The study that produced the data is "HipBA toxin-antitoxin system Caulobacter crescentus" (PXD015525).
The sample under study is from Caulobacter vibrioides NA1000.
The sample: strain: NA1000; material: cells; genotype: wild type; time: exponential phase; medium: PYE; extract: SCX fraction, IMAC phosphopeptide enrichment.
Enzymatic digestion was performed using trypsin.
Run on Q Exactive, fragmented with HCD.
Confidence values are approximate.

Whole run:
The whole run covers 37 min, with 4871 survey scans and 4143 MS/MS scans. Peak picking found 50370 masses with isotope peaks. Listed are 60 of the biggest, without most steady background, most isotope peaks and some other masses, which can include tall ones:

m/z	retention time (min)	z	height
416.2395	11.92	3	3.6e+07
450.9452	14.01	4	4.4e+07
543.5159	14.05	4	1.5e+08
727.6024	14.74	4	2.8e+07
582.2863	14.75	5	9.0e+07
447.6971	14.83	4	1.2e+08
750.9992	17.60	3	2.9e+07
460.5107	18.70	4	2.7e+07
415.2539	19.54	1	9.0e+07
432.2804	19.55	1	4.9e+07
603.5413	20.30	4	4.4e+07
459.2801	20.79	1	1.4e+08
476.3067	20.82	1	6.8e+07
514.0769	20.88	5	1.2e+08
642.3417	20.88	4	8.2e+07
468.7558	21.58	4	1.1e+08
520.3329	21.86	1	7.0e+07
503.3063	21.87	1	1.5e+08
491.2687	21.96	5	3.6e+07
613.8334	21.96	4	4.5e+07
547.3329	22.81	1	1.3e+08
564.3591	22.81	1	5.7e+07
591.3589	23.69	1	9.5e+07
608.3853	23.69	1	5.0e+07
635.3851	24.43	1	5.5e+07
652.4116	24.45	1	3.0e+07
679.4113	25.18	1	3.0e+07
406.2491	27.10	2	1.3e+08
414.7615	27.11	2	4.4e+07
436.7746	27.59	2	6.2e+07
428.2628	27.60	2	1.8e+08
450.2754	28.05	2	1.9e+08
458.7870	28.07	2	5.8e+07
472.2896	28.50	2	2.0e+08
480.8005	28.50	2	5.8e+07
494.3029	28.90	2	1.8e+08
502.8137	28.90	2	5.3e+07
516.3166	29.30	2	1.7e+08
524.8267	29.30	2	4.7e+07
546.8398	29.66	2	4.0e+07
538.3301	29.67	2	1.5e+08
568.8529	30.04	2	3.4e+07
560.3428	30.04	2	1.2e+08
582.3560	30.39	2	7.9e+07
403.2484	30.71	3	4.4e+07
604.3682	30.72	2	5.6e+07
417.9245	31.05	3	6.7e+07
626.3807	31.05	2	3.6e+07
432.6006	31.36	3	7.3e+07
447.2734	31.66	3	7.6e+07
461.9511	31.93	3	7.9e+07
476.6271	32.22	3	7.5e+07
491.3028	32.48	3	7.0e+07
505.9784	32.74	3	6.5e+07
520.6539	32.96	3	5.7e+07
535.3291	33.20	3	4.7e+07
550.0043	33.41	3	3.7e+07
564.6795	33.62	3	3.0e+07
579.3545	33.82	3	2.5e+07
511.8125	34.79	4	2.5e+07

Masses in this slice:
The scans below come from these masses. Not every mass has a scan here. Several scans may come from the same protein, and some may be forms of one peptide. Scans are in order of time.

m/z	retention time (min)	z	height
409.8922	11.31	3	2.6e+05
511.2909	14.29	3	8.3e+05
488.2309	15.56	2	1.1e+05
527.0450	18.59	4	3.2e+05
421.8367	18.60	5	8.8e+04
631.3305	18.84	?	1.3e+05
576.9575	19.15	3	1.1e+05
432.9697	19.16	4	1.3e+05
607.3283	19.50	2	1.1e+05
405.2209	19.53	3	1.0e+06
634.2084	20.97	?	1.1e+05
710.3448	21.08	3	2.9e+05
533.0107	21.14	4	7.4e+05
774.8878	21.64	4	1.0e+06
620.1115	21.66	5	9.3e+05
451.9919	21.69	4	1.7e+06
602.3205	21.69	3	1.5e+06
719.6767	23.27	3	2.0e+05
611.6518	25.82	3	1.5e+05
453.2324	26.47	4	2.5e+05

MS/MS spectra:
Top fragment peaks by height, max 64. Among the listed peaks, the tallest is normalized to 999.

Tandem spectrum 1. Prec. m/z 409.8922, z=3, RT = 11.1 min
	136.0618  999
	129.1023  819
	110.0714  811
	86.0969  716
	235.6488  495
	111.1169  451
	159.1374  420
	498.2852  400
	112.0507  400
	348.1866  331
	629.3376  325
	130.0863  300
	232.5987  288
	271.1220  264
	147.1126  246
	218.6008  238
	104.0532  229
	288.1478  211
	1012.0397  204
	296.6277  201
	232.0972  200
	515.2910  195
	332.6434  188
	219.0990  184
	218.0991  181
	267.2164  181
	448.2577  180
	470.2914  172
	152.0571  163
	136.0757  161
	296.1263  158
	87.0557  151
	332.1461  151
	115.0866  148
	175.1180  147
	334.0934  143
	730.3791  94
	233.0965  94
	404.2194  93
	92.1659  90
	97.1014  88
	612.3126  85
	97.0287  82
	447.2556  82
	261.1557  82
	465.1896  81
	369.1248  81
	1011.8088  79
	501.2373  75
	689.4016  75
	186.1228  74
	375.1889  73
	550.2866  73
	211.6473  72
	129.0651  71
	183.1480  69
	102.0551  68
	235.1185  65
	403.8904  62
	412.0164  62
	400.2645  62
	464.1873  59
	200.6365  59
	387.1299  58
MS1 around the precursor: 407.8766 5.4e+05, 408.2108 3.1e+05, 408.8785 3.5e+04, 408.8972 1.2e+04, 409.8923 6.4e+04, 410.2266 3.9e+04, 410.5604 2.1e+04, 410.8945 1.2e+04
Fragment matches: {"imm L/I": 86.0969, "imm N": 87.0557, "imm M": 104.0532, "y1-H2O": 129.1023, "y1-NH3": 130.0863, "y1": 147.1126, "y3^2+": 200.6365, "b2-NH3": 271.1220, "b2": 288.1478, "b6-H2O^2+": 348.1866, "y3": 400.2645, "precursor-H2O^3+": 403.8904, "precursor-NH3^3+": 404.2194, "a4": 470.2914, "b4": 498.2852, "y4": 515.2910, "y5-NH3": 612.3126, "y5": 629.3376, "y6": 730.3791}
Putative peptide: MRPLTNDRPK - confident, 99%

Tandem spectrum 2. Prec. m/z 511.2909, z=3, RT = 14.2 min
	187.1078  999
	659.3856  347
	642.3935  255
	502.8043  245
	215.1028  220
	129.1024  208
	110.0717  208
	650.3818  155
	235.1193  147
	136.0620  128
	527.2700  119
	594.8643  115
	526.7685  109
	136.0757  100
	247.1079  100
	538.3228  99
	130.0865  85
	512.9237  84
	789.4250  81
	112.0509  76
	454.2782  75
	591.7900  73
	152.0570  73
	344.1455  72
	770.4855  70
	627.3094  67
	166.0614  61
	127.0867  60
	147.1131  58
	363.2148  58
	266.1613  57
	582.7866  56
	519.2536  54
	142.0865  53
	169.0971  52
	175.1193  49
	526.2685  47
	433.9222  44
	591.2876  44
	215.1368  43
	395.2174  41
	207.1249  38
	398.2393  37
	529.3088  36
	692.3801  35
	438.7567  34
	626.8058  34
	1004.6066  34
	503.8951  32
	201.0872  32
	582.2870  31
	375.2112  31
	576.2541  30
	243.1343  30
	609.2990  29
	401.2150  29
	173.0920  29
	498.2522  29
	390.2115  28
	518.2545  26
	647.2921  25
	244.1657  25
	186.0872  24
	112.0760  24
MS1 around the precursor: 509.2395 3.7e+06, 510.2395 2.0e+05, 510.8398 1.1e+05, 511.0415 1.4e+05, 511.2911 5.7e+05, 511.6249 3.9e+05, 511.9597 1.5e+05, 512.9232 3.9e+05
Fragment matches: {"imm H": 110.0717, "y1-H2O": 129.1024, "y1-NH3": 130.0865, "y1": 147.1131, "int. AP": 169.0971, "a2": 187.1078, "int. PH-CO": 207.1249, "b2": 215.1028, "int. PH": 235.1193, "int. EL": 243.1343, "int. HK": 266.1613, "b3": 344.1455, "int. PHK": 363.2148, "y7^2+": 454.2782, "y8^2+": 502.8043, "y9^2+": 538.3228, "y10^2+": 594.8643, "y5": 642.3935, "y11-H2O^2+": 650.3818, "y11^2+": 659.3856, "y6": 770.4855, "y8": 1004.6066}
Putative peptide: DVELAPHKPERLK - confident, 99%

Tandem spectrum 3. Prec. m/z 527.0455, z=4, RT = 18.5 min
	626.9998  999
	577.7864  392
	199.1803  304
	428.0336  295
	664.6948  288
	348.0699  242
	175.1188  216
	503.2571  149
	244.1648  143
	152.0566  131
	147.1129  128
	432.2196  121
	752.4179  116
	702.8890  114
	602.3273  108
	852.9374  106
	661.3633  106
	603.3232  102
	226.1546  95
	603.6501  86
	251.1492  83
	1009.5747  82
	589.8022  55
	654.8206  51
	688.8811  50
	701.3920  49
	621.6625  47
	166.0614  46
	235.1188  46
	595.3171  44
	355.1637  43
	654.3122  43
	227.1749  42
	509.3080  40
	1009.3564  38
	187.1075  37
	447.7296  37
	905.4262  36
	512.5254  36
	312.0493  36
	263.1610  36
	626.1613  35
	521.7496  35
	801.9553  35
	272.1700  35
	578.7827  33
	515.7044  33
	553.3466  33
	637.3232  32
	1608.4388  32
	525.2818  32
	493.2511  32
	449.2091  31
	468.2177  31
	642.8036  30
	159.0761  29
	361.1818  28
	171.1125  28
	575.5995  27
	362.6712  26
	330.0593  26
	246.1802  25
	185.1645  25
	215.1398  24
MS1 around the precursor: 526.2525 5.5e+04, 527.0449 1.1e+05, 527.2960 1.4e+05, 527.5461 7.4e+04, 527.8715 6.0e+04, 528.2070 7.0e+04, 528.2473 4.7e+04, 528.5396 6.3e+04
Fragment matches: {"int. GT": 159.0761, "int. VA": 171.1125, "y1": 175.1188, "a2": 199.1803, "b2": 227.1749, "int. HL": 251.1492, "y3": 361.1818, "y4": 432.2196, "y5": 503.2571, "y6": 602.3273, "y17^3+": 603.3232, "y18^3+": 626.9998, "y12^2+": 661.3633, "y19^3+": 664.6948, "y7": 701.3920, "b13^2+": 702.8890, "b14^2+": 752.4179, "b15^2+": 801.9553}
Putative peptide: LLAGTGRDDRHLVVVAAADR - confident, 99%

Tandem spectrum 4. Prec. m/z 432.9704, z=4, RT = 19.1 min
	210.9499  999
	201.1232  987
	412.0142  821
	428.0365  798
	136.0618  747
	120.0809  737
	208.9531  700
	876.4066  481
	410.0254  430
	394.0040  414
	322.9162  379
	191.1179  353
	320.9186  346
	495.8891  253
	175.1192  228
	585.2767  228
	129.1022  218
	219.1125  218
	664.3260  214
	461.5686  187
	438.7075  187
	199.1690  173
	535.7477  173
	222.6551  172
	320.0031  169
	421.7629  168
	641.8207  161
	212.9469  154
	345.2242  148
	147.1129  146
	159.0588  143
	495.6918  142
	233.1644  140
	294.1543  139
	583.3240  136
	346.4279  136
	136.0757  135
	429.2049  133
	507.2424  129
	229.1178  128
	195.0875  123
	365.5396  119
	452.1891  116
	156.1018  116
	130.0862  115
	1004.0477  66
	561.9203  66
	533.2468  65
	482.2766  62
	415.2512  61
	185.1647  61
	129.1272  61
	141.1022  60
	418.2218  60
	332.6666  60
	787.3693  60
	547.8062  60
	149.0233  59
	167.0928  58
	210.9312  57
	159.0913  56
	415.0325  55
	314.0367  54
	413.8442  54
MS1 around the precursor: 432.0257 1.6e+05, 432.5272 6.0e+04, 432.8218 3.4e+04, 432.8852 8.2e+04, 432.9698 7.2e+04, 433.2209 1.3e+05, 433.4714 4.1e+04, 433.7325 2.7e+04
Fragment matches: {"imm F": 120.0809, "y1": 175.1192, "a2": 201.1232, "b2": 229.1178, "int. VGH": 294.1543, "y6^2+": 332.6666, "b8-H2O^2+": 418.2218, "y8^2+": 438.7075, "y9^2+": 507.2424, "y10^2+": 535.7477, "y11^2+": 585.2767, "y12^2+": 641.8207, "y6": 664.3260, "y8": 876.4066}
Putative peptide: DIAFIVGHPDHGASHR - confident, 99%

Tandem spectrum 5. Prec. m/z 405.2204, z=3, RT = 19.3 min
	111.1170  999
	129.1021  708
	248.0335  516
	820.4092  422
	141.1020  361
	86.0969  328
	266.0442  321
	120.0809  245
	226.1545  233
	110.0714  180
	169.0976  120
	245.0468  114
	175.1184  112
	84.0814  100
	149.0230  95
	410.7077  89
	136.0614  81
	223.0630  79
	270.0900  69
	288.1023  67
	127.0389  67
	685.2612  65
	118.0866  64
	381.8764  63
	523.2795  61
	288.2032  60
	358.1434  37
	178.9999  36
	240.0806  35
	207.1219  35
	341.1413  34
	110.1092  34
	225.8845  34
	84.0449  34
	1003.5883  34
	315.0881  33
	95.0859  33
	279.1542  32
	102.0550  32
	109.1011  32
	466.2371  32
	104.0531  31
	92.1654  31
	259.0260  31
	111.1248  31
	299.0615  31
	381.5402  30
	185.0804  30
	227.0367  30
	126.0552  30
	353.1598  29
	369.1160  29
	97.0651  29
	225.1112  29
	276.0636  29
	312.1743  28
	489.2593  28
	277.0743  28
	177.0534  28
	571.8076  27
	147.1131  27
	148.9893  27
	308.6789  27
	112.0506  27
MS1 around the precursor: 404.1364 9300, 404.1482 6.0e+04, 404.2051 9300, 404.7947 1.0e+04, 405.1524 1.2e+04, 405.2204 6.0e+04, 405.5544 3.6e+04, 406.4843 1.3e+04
Fragment matches: {"imm Q-NH3": 84.0449, "imm K-NH3": 84.0814, "imm F": 120.0809, "a2": 141.1020, "b2": 169.0976, "y1": 175.1184, "y9^3+": 381.5402, "y6^2+": 410.7077, "y7-NH3^2+": 466.2371, "y3": 489.2593, "y8^2+": 523.2795, "y9^2+": 571.8076, "y6": 820.4092}
Putative peptide: APPKPSFWQR - probable, 95%

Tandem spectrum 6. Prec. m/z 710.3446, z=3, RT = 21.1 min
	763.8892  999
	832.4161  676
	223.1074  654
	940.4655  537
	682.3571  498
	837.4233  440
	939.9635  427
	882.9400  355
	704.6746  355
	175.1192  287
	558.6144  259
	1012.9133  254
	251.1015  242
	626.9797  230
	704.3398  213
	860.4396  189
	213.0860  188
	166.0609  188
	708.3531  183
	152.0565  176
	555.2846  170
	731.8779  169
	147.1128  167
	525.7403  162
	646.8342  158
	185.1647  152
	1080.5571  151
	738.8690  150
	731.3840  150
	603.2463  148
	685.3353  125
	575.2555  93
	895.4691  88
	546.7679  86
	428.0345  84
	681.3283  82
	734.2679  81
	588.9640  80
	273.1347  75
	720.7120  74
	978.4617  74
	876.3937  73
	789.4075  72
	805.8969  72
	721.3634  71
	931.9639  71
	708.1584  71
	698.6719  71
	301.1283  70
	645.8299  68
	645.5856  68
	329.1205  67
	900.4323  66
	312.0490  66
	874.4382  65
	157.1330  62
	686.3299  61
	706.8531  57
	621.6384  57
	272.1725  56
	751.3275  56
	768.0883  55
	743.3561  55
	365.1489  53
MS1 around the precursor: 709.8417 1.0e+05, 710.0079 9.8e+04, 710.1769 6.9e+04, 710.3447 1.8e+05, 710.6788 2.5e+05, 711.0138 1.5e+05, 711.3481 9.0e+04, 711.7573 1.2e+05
Fragment matches: {"y1": 175.1192, "a2": 223.1074, "b2": 251.1015, "int. HY-CO": 273.1347, "int. HY": 301.1283, "b3": 365.1489, "b9^2+": 525.7403, "a5": 575.2555, "y15^3+": 588.9640, "b5": 603.2463, "y16^3+": 626.9797, "y11^2+": 646.8342, "y17^3+": 681.3283, "y12^2+": 682.3571, "y5": 685.3353, "precursor-H2O^3+": 704.3398, "precursor-NH3^3+": 704.6746, "y13^2+": 763.8892, "y14^2+": 832.4161, "y15-NH3^2+": 874.4382, "y15^2+": 882.9400, "y7": 895.4691, "y16^2+": 939.9635, "y16^2+ iso1": 940.4655}
Putative peptide: SYNTHYAGRPSPLYFAER - confident, 99%

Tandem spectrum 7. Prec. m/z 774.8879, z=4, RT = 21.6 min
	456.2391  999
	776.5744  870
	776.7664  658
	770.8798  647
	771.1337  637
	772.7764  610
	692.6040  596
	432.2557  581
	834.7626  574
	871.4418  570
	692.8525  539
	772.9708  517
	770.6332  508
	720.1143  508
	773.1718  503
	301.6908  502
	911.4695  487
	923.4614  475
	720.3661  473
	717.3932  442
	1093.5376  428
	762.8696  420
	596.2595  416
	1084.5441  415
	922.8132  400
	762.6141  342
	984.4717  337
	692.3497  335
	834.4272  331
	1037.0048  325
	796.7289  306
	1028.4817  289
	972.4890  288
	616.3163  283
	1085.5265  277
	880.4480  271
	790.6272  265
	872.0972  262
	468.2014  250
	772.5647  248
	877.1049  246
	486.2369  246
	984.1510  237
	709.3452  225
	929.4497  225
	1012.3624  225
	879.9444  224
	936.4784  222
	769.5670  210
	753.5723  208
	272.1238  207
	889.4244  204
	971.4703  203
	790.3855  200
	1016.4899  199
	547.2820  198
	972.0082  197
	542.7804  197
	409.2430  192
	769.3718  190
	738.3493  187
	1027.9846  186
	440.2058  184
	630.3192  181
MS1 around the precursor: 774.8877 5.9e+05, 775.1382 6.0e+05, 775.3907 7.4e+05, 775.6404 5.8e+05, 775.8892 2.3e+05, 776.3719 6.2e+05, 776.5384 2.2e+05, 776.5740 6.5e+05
Fragment matches: {"y4": 432.2557, "a4": 440.2058, "y9^2+": 456.2391, "b4": 468.2014, "y5": 547.2820, "b5": 596.2595, "y25^4+": 692.3497, "y25^4+ iso1": 692.6040, "y25^4+ iso2": 692.8525, "b6": 709.3452, "y7": 717.3932, "precursor-NH3^4+": 770.6332, "precursor-NH3^4+ iso1": 770.8798, "precursor-NH3^4+ iso2": 771.1337, "y22^3+": 796.7289, "y23^3+": 834.4272, "y23^3+ iso1": 834.7626, "y16-NH3^2+": 871.4418, "y24^3+": 877.1049, "y16^2+": 879.9444, "y16^2+ iso1": 880.4480, "y9": 911.4695, "y25^3+": 922.8132, "y17^2+": 936.4784, "y18^2+": 972.0082, "b18-H2O^2+": 1027.9846, "b18-NH3^2+": 1028.4817, "b18^2+": 1037.0048, "b19-H2O^2+": 1084.5441, "b19^2+": 1093.5376}
Putative peptide: AMQHQIESTQAIGQRYETIHGGLDSIGR - probable, 90%

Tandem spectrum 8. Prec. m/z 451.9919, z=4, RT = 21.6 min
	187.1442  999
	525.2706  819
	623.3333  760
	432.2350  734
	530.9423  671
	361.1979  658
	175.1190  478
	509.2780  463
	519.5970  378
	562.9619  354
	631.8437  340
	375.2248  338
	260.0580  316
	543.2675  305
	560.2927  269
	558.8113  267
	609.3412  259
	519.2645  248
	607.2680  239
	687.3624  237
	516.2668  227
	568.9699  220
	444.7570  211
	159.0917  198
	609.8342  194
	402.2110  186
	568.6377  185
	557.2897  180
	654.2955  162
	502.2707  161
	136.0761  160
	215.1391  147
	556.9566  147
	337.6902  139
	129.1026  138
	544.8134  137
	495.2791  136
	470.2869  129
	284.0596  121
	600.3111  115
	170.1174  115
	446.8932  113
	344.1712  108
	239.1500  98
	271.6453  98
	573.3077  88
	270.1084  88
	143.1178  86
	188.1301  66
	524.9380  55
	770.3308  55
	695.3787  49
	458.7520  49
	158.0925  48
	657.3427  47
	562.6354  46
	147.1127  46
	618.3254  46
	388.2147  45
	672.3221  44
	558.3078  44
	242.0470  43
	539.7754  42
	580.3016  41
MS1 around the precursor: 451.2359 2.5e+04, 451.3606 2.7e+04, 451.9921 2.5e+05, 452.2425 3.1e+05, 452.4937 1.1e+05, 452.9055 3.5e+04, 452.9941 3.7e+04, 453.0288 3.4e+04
Fragment matches: {"y1-NH3": 158.0925, "imm W": 159.0917, "y1": 175.1190, "a2": 187.1442, "b2": 215.1391, "y2-NH3": 344.1712, "y2": 361.1979, "y3": 432.2350, "b7^2+": 444.7570, "b8^2+": 509.2780, "y12^3+": 530.9423, "y4-NH3": 543.2675, "b9^2+": 558.8113, "y4": 560.2927, "y13^3+": 568.6377, "y13^3+ iso1": 568.9699, "b10^2+": 623.3333, "b11^2+": 687.3624}
Putative peptide: TLFVRRDEVEQAWR - confident, 99%

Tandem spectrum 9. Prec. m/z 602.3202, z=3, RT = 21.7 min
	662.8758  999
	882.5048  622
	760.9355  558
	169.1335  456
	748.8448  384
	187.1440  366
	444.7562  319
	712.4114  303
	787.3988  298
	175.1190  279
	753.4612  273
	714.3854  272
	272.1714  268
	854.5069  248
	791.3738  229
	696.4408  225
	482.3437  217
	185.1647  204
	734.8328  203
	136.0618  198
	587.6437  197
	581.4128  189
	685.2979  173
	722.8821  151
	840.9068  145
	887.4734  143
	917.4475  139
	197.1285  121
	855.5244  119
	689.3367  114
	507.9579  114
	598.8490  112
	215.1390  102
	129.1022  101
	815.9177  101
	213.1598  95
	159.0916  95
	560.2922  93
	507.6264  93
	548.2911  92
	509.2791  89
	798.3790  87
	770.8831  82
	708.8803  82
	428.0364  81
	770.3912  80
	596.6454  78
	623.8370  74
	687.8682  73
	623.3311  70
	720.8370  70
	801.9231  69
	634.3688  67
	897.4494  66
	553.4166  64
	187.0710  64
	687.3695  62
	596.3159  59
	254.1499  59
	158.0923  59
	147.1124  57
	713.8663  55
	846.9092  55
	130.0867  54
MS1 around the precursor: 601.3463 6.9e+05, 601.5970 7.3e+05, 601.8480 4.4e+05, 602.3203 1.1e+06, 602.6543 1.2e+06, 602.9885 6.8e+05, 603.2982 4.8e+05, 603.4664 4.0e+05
Same neutral mass as scan 8, in a different charge state and at about the same time. Shared peaks include scan 8's b2, b7^2+, b8^2+, b10^2+, b11^2+, y1 and y4.
Fragment matches: {"y1-NH3": 158.0923, "imm W": 159.0916, "y1": 175.1190, "a2": 187.1440, "b2-H2O": 197.1285, "b2": 215.1390, "b7^2+": 444.7562, "b8^2+": 509.2791, "y4": 560.2922, "precursor-H2O^3+": 596.3159, "precursor-NH3^3+": 596.6454, "b10^2+": 623.3311, "b10^2+ iso1": 623.8370, "b11^2+": 687.3695, "b11^2+ iso1": 687.8682, "y5": 689.3367, "b12-H2O^2+": 713.8663, "b12^2+": 722.8821, "y6-H2O": 770.3912, "y12-NH3^2+": 787.3988, "b13^2+": 815.9177, "y7": 917.4475}
Putative peptide: TLFVRRDEVEQAWR - confident, 99%

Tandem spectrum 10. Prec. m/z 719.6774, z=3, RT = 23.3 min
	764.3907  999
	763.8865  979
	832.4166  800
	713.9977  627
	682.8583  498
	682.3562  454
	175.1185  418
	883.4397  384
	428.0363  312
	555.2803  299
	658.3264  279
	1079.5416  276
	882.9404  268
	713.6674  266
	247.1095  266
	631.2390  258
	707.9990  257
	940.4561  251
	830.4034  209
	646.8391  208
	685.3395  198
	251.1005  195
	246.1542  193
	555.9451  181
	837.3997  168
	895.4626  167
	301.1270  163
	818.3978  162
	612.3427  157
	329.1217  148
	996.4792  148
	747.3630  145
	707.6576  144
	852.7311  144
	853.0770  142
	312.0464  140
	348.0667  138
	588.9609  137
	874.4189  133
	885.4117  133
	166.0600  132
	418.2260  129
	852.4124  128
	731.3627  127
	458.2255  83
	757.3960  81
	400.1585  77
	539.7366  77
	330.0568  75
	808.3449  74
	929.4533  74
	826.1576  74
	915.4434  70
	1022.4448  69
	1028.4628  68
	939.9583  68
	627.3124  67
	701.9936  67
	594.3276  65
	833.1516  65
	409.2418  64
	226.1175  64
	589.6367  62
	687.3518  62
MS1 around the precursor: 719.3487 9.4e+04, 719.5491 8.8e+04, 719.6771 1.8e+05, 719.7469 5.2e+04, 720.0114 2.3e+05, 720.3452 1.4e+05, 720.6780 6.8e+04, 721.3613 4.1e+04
Compared with scan 6, the neutral mass is about 28.00 Da heavier. Recurring here: scan 6's y7, y11^2+, y12^2+, y13^2+, y14^2+, y15^2+, y15^3+ and y16^2+. Moved by the same mass, divided by the ion's charge: that scan's b5 to 631.2390, b9^2+ to 539.7366.
Fragment matches: {"y1": 175.1185, "a2": 251.1005, "int. HY": 301.1270, "b9^2+": 539.7366, "y15^3+": 588.9609, "b5": 631.2390, "y11^2+": 646.8391, "y12^2+": 682.3562, "y12^2+ iso1": 682.8583, "precursor-H2O^3+": 713.6674, "precursor-NH3^3+": 713.9977, "y13^2+": 763.8865, "y13^2+ iso1": 764.3907, "y14^2+": 832.4166, "y15-NH3^2+": 874.4189, "y15^2+": 882.9404, "y15^2+ iso1": 883.4397, "y7": 895.4626, "y16^2+": 939.9583, "y9": 1079.5416}
Putative peptide: (fo)-SYNTHYAGRPSPLYFAER - likely, 70%; S(fo)YNTHYAGRPSPLYFAER - unlikely, 5%; something unlisted - unlikely, 25%
The fragments leave the site open.

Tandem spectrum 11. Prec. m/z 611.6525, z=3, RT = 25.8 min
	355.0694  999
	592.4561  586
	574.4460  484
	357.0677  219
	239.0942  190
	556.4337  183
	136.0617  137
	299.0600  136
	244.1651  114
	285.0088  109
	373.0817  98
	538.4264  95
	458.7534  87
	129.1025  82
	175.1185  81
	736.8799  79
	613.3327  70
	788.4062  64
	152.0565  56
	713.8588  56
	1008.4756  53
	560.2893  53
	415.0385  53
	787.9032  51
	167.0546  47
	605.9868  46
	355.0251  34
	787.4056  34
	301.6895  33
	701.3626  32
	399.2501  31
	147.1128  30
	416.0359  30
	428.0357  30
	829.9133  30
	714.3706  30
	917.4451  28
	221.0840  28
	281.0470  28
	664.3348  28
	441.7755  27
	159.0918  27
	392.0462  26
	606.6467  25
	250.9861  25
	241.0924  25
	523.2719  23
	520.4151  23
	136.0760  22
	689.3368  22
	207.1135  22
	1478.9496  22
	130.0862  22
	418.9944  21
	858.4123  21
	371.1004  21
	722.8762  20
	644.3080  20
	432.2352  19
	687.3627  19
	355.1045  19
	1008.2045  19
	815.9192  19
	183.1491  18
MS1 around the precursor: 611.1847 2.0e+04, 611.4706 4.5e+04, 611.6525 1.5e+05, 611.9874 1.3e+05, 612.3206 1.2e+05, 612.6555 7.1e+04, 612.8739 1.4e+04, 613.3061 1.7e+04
Fragment matches: {"imm W": 159.0918, "y1": 175.1185, "y3": 432.2352, "b7^2+": 458.7534, "b8^2+": 523.2719, "y4": 560.2893, "y10-NH3^2+": 664.3348, "y5": 689.3368, "b11^2+": 701.3626, "y11-NH3^2+": 713.8588, "b12^2+": 736.8799, "y12-NH3^2+": 787.4056, "y12-NH3^2+ iso1": 787.9032, "y6": 788.4062, "b13^2+": 829.9133, "y7": 917.4451}
Putative peptide: (fo)-TLFVRRDEVEQAWR - unlikely, 35%; something unlisted - likely, 65%

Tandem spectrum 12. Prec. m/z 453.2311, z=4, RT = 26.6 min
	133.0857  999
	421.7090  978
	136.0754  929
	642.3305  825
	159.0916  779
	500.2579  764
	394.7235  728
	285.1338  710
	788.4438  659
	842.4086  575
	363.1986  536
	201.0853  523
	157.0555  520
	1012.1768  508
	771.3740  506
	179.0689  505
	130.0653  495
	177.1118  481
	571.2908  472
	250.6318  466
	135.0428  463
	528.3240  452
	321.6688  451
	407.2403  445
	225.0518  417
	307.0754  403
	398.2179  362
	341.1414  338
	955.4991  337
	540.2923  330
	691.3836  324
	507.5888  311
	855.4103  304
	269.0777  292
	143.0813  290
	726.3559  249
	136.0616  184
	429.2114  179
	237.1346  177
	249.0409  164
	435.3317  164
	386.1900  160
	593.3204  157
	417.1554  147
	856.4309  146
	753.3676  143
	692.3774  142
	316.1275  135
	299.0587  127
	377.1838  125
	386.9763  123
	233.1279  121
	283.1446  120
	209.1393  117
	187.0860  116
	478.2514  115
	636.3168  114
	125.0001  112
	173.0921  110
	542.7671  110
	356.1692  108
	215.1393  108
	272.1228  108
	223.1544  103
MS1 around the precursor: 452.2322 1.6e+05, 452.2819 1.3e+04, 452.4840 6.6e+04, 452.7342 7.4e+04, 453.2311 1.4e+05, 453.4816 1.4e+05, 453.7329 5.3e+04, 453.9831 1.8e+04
Fragment matches: {"b2": 143.0813, "imm W": 159.0916, "y4^2+": 250.6318, "int. AEA": 272.1228, "y6^2+": 321.6688, "int. AFH": 356.1692, "y3": 363.1986, "y7-H2O^2+": 377.1838, "y7^2+": 386.1900, "int. FHL": 398.2179, "y8^2+": 421.7090, "int. LWE": 429.2114, "y9^2+": 478.2514, "y4": 500.2579, "y13^3+": 507.5888, "b5": 540.2923, "y10^2+": 542.7671, "y5": 571.2908, "y6": 642.3305, "y7-H2O": 753.3676, "y7": 771.3740, "y8": 842.4086, "b7": 855.4103, "y9": 955.4991}
Putative peptide: AAFHLWEIAEAAHSTR - confident, 99%

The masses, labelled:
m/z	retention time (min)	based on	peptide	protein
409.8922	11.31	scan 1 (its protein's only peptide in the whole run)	MRPLTNDRPK	murU (rests on one peptide)
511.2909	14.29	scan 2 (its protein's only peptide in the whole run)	DVELAPHKPERLK	ptsP (rests on one peptide)
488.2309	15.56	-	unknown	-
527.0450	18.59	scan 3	LLAGTGRDDRHLVVVAAADR	atpG
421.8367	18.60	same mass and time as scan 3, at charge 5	LLAGTGRDDRHLVVVAAADR	atpG
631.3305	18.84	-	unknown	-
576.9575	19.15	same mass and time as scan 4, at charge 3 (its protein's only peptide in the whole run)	DIAFIVGHPDHGASHR	LacI-family transcriptional regulator (A0A0H3C9V7) (rests on one peptide)
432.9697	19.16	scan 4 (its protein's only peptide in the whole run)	DIAFIVGHPDHGASHR	LacI-family transcriptional regulator (A0A0H3C9V7) (rests on one peptide)
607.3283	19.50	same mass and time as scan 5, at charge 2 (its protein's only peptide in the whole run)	APPKPSFWQR	Aldo-keto reductase family protein (A0A0H3C9H2) (rests on one peptide)
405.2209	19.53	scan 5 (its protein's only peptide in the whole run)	APPKPSFWQR	Aldo-keto reductase family protein (A0A0H3C9H2) (rests on one peptide)
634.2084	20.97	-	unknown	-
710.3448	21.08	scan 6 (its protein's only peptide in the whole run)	SYNTHYAGRPSPLYFAER	trpB (rests on one peptide)
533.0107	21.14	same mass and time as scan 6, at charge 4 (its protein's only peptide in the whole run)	SYNTHYAGRPSPLYFAER	trpB (rests on one peptide)
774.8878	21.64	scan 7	AMQHQIESTQAIGQRYETIHGGLDSIGR	creS
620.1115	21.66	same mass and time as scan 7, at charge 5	AMQHQIESTQAIGQRYETIHGGLDSIGR	creS
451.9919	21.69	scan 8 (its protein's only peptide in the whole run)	TLFVRRDEVEQAWR	zwf (rests on one peptide)
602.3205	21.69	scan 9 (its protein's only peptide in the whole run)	TLFVRRDEVEQAWR	zwf (rests on one peptide)
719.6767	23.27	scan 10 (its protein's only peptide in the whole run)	(fo)-SYNTHYAGRPSPLYFAER (uncertain)	trpB, if the peptide is right (rests on one peptide)
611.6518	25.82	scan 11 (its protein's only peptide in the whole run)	(fo)-TLFVRRDEVEQAWR (only a guess)	zwf, if the peptide is right (rests on one peptide)
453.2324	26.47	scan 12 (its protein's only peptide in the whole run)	AAFHLWEIAEAAHSTR	Citrate lyase beta chain/citryl-CoA lyase subunit (A0A0H3CCF9) (rests on one peptide)